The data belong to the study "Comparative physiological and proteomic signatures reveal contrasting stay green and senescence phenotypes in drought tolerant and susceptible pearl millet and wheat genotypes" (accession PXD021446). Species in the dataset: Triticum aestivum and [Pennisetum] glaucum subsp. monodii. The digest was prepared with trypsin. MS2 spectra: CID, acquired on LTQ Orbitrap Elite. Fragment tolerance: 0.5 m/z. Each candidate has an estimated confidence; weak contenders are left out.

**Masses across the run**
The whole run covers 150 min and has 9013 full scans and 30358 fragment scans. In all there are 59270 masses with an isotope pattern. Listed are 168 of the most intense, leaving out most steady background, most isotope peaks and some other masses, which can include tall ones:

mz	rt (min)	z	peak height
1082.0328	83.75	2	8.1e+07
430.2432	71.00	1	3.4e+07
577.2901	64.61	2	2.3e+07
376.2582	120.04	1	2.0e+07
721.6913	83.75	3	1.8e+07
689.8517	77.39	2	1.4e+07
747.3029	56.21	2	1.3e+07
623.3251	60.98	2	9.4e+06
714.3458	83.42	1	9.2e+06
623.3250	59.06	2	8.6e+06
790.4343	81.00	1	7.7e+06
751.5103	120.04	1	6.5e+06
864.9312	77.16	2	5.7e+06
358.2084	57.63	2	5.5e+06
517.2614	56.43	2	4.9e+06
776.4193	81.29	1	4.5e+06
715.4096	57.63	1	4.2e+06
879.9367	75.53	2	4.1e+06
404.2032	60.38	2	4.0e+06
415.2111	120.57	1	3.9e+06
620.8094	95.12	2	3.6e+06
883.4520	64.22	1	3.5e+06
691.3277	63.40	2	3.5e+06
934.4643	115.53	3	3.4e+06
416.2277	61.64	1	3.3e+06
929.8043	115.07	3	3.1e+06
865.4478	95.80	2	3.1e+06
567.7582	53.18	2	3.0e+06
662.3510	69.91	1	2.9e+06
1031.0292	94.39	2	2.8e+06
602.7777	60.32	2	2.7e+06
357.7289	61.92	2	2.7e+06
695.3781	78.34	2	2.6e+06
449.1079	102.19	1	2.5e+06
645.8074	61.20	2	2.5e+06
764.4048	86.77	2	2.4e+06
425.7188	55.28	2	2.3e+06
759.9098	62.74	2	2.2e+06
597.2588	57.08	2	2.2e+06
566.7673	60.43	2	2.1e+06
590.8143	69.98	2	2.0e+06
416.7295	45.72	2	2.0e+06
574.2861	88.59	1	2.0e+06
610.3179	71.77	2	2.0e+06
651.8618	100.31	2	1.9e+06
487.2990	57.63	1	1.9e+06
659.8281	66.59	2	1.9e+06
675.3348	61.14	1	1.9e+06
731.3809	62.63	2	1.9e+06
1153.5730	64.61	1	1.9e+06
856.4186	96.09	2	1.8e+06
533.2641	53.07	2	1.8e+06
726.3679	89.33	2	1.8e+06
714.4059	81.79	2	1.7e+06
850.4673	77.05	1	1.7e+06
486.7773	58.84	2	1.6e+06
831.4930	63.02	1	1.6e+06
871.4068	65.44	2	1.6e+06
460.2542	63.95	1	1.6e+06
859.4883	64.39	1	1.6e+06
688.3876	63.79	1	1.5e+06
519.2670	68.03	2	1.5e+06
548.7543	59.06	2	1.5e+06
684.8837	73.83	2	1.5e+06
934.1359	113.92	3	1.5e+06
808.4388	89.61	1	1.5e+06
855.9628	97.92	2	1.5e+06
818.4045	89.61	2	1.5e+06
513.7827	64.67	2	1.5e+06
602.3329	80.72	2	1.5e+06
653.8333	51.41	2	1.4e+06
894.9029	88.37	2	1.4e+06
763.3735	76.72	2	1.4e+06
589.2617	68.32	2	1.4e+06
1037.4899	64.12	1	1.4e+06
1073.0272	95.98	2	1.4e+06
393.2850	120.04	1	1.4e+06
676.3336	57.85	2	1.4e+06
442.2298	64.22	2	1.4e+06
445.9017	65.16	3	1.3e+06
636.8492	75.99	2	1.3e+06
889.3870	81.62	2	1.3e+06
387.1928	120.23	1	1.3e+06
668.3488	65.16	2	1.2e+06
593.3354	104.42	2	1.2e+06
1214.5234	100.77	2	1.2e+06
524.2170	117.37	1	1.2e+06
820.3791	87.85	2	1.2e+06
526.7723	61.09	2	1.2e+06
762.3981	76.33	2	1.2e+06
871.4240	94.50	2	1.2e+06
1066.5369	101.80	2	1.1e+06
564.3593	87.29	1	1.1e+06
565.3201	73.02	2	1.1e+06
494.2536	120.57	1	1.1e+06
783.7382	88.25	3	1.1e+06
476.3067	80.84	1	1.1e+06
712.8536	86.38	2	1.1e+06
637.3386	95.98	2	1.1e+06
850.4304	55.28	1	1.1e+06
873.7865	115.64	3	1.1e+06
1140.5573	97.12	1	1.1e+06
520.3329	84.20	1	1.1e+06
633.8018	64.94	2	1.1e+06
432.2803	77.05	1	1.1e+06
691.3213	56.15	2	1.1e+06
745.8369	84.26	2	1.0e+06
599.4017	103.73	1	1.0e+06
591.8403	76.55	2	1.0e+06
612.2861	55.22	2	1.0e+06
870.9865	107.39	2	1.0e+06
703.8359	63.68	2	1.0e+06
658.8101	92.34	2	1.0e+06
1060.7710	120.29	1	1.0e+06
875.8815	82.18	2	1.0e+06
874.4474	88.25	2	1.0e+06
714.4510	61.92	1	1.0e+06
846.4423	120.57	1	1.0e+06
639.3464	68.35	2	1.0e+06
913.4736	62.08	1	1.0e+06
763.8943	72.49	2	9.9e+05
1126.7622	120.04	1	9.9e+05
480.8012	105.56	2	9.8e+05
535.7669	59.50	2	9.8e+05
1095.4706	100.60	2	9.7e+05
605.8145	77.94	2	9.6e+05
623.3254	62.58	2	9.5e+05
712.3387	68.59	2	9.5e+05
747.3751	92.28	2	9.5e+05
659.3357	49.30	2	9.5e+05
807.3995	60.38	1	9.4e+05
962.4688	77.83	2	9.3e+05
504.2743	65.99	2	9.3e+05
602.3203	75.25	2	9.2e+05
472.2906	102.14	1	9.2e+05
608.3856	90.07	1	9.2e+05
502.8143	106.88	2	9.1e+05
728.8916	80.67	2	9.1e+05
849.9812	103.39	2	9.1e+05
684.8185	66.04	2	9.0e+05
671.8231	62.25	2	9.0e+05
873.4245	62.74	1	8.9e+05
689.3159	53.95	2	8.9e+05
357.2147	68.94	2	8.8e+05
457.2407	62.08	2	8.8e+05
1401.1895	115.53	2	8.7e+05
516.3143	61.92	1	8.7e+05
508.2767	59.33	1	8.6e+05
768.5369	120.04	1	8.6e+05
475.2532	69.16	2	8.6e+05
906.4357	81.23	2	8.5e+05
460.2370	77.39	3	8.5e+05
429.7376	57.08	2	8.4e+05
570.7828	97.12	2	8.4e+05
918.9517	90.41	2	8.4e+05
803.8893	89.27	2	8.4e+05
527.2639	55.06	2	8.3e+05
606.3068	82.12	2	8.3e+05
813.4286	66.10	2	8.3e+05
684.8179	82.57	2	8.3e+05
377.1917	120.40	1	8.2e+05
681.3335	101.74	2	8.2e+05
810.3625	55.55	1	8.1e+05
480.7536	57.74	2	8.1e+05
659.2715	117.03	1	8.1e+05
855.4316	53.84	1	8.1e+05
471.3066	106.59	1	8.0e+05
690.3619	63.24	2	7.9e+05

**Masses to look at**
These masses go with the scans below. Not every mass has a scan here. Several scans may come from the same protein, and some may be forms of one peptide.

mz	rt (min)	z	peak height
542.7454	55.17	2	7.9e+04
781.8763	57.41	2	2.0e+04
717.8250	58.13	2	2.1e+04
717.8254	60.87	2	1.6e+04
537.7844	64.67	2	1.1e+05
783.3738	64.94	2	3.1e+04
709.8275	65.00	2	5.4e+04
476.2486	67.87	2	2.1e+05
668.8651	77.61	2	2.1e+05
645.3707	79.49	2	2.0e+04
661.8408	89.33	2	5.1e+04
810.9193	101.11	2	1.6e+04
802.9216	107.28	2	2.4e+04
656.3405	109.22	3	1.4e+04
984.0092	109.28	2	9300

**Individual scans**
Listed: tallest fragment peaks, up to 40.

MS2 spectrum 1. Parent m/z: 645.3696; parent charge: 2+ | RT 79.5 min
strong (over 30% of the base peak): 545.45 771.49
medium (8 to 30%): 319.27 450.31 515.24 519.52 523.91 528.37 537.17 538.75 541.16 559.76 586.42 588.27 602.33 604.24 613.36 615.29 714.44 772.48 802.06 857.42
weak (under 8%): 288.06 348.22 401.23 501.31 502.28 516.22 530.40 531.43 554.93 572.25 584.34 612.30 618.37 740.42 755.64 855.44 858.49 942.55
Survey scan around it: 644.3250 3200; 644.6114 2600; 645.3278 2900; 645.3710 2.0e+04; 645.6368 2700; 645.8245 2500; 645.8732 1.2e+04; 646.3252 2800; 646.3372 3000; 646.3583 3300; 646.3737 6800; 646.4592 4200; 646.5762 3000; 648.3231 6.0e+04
Sequence: SLFK[Carbamyl]GAGANILR
ID confidence: 85%
Competing matches: none in contention
Fragment annotation:
- b3, 348.22
- y3, 401.23
- b4-H2O, 501.31
- b4-NH3, 502.28
- y4, 515.24
- y4 M+1, 516.22
- y10^2, 545.45
- y5, 586.42
- y7, 714.44
- y8, 771.49
- y8 M+1, 772.48
- y9, 942.55

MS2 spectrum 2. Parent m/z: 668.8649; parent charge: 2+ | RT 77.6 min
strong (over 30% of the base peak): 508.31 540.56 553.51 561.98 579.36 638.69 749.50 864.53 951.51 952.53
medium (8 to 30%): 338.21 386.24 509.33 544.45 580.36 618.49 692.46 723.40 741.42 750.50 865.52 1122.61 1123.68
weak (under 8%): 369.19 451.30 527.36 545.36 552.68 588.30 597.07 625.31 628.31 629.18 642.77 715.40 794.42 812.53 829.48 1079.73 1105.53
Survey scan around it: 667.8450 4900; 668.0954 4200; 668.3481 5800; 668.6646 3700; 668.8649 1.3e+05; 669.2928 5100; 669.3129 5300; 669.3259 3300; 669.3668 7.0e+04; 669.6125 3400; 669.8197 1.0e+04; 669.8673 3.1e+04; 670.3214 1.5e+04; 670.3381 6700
Sequence: TLK[Carbamyl]SDGIAGLYR
ID confidence: 90%
Competing matches: none in contention
Fragment annotation:
- y2, 338.21
- b3-NH3, 369.19
- b3, 386.24
- y3, 451.30
- y4, 508.31
- y4 M+1, 509.33
- y10^2, 561.98
- y5, 579.36
- y5 M+1, 580.36
- b5, 588.30
- y11^2, 618.49
- b6-NH3, 628.31
- y6, 692.46
- b7-NH3, 741.42
- y7, 749.50
- y7 M+1, 750.50
- b8-NH3, 812.53
- b8, 829.48
- y8, 864.53
- y8 M+1, 865.52
- y9, 951.51
- y9 M+1, 952.53
- y10-NH3, 1105.53
- y10, 1122.61
- y10 M+1, 1123.68

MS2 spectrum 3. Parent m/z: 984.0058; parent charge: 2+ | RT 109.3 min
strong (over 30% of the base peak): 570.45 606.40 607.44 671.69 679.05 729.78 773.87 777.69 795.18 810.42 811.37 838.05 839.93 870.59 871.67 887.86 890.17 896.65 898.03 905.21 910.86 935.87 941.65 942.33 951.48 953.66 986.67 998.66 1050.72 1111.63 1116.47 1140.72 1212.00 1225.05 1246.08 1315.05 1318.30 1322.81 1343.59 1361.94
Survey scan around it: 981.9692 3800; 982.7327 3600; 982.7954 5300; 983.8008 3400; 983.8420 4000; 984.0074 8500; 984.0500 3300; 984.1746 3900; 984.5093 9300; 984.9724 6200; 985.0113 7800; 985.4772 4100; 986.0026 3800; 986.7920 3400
Sequence: AADLDIASVLGMGFPK[Carbamyl]YR
ID confidence: 40%
Competing matches: none in contention
Fragment annotation:
- y4, 606.40
- y6, 810.42
- y6 M+1, 811.37
- y7, 941.65
- y8, 998.66
- y9, 1111.63

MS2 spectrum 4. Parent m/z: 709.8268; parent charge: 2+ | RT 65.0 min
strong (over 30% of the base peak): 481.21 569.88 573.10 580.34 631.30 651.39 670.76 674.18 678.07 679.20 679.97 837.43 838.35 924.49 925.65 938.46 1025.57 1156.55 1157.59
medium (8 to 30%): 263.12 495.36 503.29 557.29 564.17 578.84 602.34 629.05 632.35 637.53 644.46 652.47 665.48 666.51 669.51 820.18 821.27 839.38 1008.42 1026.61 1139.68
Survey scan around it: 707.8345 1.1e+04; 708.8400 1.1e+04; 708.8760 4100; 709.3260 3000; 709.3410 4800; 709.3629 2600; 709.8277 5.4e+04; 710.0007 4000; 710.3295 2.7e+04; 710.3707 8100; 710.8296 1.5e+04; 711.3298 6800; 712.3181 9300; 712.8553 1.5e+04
Sequence: MMMTSGEAVK[Carbamyl]YK
ID confidence: 85%
Competing matches: none in contention
Fragment annotation:
- b2, 263.12
- y3, 481.21
- b4, 495.36
- b5-H2O, 564.17
- y10^2, 578.84
- y4, 580.34
- y11^2, 644.46
- y5, 651.39
- y5 M+1, 652.47
- y7, 837.43
- y7 M+1, 838.35
- y8, 924.49
- y8 M+1, 925.65
- b9, 938.46
- y9-NH3, 1008.42
- y9, 1025.57
- y9 M+1, 1026.61
- y10, 1156.55
- y10 M+1, 1157.59

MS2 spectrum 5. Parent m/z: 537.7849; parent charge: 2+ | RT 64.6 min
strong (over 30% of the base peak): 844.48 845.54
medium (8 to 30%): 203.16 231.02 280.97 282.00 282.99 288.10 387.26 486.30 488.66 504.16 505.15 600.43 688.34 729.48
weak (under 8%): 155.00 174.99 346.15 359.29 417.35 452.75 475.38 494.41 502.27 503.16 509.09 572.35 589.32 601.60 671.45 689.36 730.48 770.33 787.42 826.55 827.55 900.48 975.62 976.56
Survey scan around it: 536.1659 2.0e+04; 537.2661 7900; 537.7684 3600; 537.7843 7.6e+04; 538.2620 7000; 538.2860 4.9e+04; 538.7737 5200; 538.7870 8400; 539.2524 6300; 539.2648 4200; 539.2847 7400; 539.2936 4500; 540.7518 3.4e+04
Sequence: VMDENVVIR
ID confidence: 99%
Competing matches: none in contention
Fragment annotation:
- a2, 203.16
- b2, 231.02
- y2, 288.10
- b3, 346.15
- y3, 387.26
- y4, 486.30
- y8^2, 488.66
- b5-NH3, 572.35
- b5, 589.32
- y5, 600.43
- y5 M+1, 601.60
- b6, 688.34
- b6 M+1, 689.36
- y6, 729.48
- y6 M+1, 730.48
- b7-NH3, 770.33
- b7, 787.42
- y7-H2O, 826.55
- y7, 844.48
- y7 M+1, 845.54
- b8, 900.48
- y8, 975.62
- y8 M+1, 976.56

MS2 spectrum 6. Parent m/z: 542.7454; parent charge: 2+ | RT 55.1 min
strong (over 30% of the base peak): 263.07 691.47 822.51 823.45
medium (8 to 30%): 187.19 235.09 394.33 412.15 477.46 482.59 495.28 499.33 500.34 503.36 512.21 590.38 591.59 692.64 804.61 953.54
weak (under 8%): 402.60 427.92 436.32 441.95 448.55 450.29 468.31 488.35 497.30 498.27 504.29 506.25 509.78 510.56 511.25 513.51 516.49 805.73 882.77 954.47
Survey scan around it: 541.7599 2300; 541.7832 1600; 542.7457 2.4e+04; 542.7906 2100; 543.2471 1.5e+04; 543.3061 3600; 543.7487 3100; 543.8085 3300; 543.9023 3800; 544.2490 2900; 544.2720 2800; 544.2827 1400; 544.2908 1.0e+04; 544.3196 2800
Relative to scan 4, this peptide measures about 334.16 Da lighter. The peaks in common include that scan's b2 and b4. Shifted by that mass, divided by the ion's charge: scan 4's y7 to 503.36 (y5 here), y8 to 590.38 (y6 here), y9 to 691.47 (y7 here), y10 to 822.51 (y8 here), y11^2 to 477.46 (y9^2 here).
Sequence: MMMTSGEAVK
ID confidence: 99%
Competing matches: none in contention
Fragment annotation:
- a2, 235.09
- b2, 263.07
- b3, 394.33
- y9-H2O^2, 468.31
- y9^2, 477.46
- b4, 495.28
- y5, 503.36
- y5 M+1, 504.29
- y6, 590.38
- y7, 691.47
- y7 M+1, 692.64
- y8, 822.51
- y8 M+1, 823.45
- y9, 953.54
- y9 M+1, 954.47

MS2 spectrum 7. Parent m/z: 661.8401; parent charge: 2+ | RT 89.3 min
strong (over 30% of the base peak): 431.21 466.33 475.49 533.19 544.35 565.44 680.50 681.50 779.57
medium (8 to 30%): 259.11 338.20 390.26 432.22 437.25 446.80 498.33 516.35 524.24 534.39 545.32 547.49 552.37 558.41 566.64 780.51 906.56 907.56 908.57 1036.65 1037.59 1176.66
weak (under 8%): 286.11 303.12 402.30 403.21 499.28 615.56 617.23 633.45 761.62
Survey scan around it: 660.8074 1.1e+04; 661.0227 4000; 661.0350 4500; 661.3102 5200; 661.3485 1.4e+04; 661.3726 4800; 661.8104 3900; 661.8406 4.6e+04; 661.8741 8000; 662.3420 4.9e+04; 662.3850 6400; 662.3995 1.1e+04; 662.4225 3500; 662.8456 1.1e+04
Sequence: [Gln->pyro-Glu]-QFDGIVDVYRK
ID confidence: 99%
Competing matches: none in contention
Fragment annotation:
- b2, 259.11
- y2, 303.12
- y6^2, 390.26
- b4, 431.21
- b4 M+1, 432.22
- y7^2, 446.80
- y3, 466.33
- y8^2, 475.49
- a5, 516.35
- y9^2, 533.19
- b5, 544.35
- b5 M+1, 545.32
- y4-H2O, 547.49
- y4, 565.44
- y5, 680.50
- y5 M+1, 681.50
- y6-H2O, 761.62
- y6, 779.57
- y6 M+1, 780.51
- b10, 1176.66

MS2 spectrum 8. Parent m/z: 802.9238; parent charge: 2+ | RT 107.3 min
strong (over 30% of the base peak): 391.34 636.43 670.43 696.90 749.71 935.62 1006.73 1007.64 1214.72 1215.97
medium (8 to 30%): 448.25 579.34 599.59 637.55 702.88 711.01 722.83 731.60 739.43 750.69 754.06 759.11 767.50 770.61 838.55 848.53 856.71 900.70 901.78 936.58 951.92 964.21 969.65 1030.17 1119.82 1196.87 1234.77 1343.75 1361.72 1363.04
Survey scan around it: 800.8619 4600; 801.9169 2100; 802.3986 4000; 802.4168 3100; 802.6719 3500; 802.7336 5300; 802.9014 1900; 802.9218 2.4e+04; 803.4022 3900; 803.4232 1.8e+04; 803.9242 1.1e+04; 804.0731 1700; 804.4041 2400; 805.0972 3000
Sequence: AADLDIASVLGMGFPK
ID confidence: 99%
Competing matches: none in contention
Fragment annotation:
- y3, 391.34
- y4, 448.25
- y5, 579.34
- y6, 636.43
- y6 M+1, 637.55
- b7, 670.43
- y7-H2O, 731.60
- b8-H2O, 739.43
- y7, 749.71
- y7 M+1, 750.69
- y15^2, 767.50
- b9-H2O, 838.55
- y8, 848.53
- y9, 935.62
- y9 M+1, 936.58
- b10, 969.65
- y10, 1006.73
- y10 M+1, 1007.64
- y11, 1119.82
- b13, 1214.72
- y12, 1234.77
- b14-H2O, 1343.75
- b14, 1361.72

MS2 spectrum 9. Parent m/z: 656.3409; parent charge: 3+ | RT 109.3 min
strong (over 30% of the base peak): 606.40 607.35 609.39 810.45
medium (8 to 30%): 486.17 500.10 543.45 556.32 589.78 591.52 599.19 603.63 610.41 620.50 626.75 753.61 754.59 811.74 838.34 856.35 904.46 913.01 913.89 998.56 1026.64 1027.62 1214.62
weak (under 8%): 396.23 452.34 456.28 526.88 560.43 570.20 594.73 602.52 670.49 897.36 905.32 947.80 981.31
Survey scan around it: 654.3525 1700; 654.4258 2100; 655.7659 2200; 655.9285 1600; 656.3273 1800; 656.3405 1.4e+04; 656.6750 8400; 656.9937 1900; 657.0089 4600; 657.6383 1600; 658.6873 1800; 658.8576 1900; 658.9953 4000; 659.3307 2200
Compared with scan 8, this peptide measures about 362.17 Da heavier. Recurring here: scan 8's b7 and b13. Shifted by that mass: that scan's y3 to 753.61 (y5 here), y4 to 810.45 (y6 here), y6 to 998.56 (y8 here).
Sequence: AADLDIASVLGMGFPK[Carbamyl]YR
ID confidence: 90%
Competing matches: none in contention
Fragment annotation:
- b5, 486.17
- y8^2, 500.10
- y9^2, 556.32
- b6 or b13-H2O^2, 599.19
- y4, 606.40
- y4 M+1, 607.35
- y16^3, 609.39
- b7, 670.49
- y5, 753.61
- y5 M+1, 754.59
- y6, 810.45
- b9, 856.35
- b17^2, 897.36
- y16^2, 913.01
- y8, 998.56
- b11, 1026.64
- b11 M+1, 1027.62
- b13, 1214.62

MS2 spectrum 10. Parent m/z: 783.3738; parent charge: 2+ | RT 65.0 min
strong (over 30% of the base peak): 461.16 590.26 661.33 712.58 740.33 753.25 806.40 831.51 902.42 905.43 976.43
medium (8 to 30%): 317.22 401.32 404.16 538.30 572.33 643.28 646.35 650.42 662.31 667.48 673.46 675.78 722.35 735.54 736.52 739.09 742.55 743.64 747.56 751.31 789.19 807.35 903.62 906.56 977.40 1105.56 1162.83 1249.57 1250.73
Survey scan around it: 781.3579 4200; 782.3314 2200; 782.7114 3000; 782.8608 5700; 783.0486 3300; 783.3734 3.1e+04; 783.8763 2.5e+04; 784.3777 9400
Sequence: [Acetyl]-STTSSSAAAVAEGSAAR
ID confidence: 99%
Competing matches: none in contention
Fragment annotation:
- y3, 317.22
- b4-H2O, 401.32
- y4, 404.16
- y5, 461.16
- y6-H2O, 572.33
- y6, 590.26
- y7-H2O, 643.28
- b7-H2O, 646.35
- y7, 661.33
- y7 M+1, 662.31
- b9, 806.40
- b9 M+1, 807.35
- y9, 831.51
- y10, 902.42
- y10 M+1, 903.62
- b10, 905.43
- b10 M+1, 906.56
- b11, 976.43
- b11 M+1, 977.40
- b12, 1105.56
- b14, 1249.57
- b14 M+1, 1250.73

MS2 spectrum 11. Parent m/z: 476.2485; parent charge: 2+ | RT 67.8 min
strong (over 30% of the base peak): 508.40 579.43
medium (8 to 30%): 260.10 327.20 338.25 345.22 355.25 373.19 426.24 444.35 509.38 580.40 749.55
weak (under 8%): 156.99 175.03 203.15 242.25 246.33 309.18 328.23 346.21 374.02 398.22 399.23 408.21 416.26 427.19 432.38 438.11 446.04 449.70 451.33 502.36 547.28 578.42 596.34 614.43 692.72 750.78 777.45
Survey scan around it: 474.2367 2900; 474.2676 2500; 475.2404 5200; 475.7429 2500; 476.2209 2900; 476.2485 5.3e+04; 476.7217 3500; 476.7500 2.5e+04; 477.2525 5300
Compared with scan 2, the neutral mass is about 385.23 Da lighter. Shared peaks include that scan's y2, y3, y4, y5 and y7. Moved by the same mass: that scan's b5 to 203.15 (b2 here), b8 to 444.35 (b5 here).
Sequence: SDGIAGLYR
ID confidence: 99%
Competing matches: none in contention
Fragment annotation:
- b2, 203.15
- b3, 260.10
- y2, 338.25
- a4, 345.22
- b4-H2O, 355.25
- b4, 373.19
- b4 M+1, 374.02
- a5, 416.26
- b5-H2O, 426.24
- b5-H2O M+1, 427.19
- b5, 444.35
- y3, 451.33
- y4, 508.40
- y4 M+1, 509.38
- y5, 579.43
- y5 M+1, 580.40
- b7-H2O, 596.34
- b7, 614.43
- y7, 749.55
- b8, 777.45

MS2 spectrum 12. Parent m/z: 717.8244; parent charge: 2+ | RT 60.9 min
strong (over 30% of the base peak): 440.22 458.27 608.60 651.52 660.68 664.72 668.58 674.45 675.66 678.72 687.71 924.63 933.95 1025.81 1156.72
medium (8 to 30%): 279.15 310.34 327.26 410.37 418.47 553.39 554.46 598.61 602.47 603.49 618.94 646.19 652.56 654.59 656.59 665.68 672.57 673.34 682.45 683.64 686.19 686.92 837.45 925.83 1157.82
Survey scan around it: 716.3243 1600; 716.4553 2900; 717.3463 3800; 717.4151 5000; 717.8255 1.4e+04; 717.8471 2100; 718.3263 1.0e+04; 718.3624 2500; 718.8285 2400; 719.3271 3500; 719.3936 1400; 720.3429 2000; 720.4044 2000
Sequence: MM[Oxidation]MTSGEAVK[Carbamyl]YK
ID confidence: 45%
Competing matches: M[Oxidation]MMTSGEAVK[Carbamyl]YK (25%)
The site of the modification is ambiguous.
Fragment annotation under the best match:
- b2, 279.15
- y2, 310.34
- b3 or y7-H2O^2, 410.37
- y5, 651.52
- b8-H2O or y7, 837.45
- y8, 924.63
- y9, 1025.81
- y10, 1156.72
- y10 M+1, 1157.82

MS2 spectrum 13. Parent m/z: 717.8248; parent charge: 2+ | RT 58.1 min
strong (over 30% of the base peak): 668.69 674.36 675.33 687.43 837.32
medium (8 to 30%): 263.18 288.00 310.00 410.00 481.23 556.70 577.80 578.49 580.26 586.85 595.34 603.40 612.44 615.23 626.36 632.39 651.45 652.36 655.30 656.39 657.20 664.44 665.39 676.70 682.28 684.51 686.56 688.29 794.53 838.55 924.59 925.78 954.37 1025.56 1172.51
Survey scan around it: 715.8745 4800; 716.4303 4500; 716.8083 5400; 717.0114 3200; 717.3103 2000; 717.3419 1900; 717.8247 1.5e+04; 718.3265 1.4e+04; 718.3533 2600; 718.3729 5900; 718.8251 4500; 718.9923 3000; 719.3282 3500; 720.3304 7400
Compared with scan 4, this peptide measures about 16.00 Da heavier. Recurring here: that scan's b2, y3, y4, y5, y7, y8 and y9. Shifted by that mass, divided by the ion's charge: scan 4's b9 to 954.37, y10 to 1172.51, y10^2 to 586.85, y11^2 to 652.36.
Sequence: MMM[Oxidation]TSGEAVK[Carbamyl]YK
ID confidence: 85%
Competing matches: none in contention
Fragment annotation:
- b2, 263.18
- y2, 310.00
- b3, 410.00
- y3, 481.23
- y4, 580.26
- y10^2, 586.85
- y5, 651.45
- y11^2, 652.36
- b6, 655.30
- y7, 837.32
- y8, 924.59
- y8 M+1, 925.78
- b9, 954.37
- y9, 1025.56
- y10, 1172.51

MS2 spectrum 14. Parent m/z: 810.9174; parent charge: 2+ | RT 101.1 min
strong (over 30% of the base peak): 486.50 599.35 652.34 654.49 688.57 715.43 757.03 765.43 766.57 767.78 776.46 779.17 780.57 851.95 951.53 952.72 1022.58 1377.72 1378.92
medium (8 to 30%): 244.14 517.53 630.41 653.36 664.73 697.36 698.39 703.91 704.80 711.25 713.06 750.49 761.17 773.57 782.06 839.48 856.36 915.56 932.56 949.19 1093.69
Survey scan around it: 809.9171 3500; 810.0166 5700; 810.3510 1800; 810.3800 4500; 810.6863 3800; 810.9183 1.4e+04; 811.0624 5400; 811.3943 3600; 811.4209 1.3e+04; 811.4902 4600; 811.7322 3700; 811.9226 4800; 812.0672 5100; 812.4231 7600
Relative to scan 8, this peptide measures about 15.99 Da heavier. Shifted by that mass: scan 8's b14 to 1377.72, y6 to 652.34, y7 to 765.43, y9 to 951.53, y10 to 1022.58.
Sequence: AADLDIASVLGM[Oxidation]GFPK
ID confidence: 90%
Competing matches: none in contention
Fragment annotation:
- y2, 244.14
- b6, 599.35
- y6, 652.34
- y6 M+1, 653.36
- y7, 765.43
- y7 M+1, 766.57
- b9-NH3, 839.48
- b9, 856.36
- y9, 951.53
- y9 M+1, 952.72
- y10, 1022.58
- b14, 1377.72

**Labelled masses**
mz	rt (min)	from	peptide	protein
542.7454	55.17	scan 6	MMMTSGEAVK	ANT-G1 (or a close relative)
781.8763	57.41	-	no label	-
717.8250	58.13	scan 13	MMM[Oxidation]TSGEAVK[Carbamyl]YK	ANT-G1 (or a close relative)
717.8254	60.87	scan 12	MM[Oxidation]MTSGEAVK[Carbamyl]YK (only a guess)	ANT-G1 (or a close relative), if the peptide is right
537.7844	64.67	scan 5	VMDENVVIR	Uncharacterized protein (A0A3B6EBS0)
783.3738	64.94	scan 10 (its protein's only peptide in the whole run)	[Acetyl]-STTSSSAAAVAEGSAAR	Thiaminase-2/PQQC domain-containing protein (A0A9R1M6Q2) (rests on one peptide)
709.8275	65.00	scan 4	MMMTSGEAVK[Carbamyl]YK	ANT-G1 (or a close relative)
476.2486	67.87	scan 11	SDGIAGLYR	ANT-G1 (or a close relative)
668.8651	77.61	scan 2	TLK[Carbamyl]SDGIAGLYR	ANT-G1 (or a close relative)
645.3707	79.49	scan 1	SLFK[Carbamyl]GAGANILR	ANT-G1 (or a close relative)
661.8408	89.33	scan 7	[Gln->pyro-Glu]-QFDGIVDVYRK	ANT-G1 (or a close relative)
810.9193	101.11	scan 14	AADLDIASVLGM[Oxidation]GFPK	Uncharacterized protein (A0A3B6EBS0)
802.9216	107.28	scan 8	AADLDIASVLGMGFPK	Uncharacterized protein (A0A3B6EBS0)
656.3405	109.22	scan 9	AADLDIASVLGMGFPK[Carbamyl]YR	Uncharacterized protein (A0A3B6EBS0)
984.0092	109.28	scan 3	AADLDIASVLGMGFPK[Carbamyl]YR (only a guess)	Uncharacterized protein (A0A3B6EBS0), if the peptide is right

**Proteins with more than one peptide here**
- Scans 1, 2, 4, 6, 7, 11 and 13: 6 peptides of ADP,ATP carrier protein 1, mitochondrial (ANT-G1, Q41629, Triticum aestivum). These scans cover residues 178-200, 264-275 and 292-303 of its 331 residues. Each could also come from a close relative. Scan 12 may belong here too.
- Scans 5, 8, 9 and 14: 3 peptides of Uncharacterized protein (LOC123068651, A0A3B6EBS0, Triticum aestivum). These scans cover residues 657-683 of its 744 residues. Scan 3 may belong here too.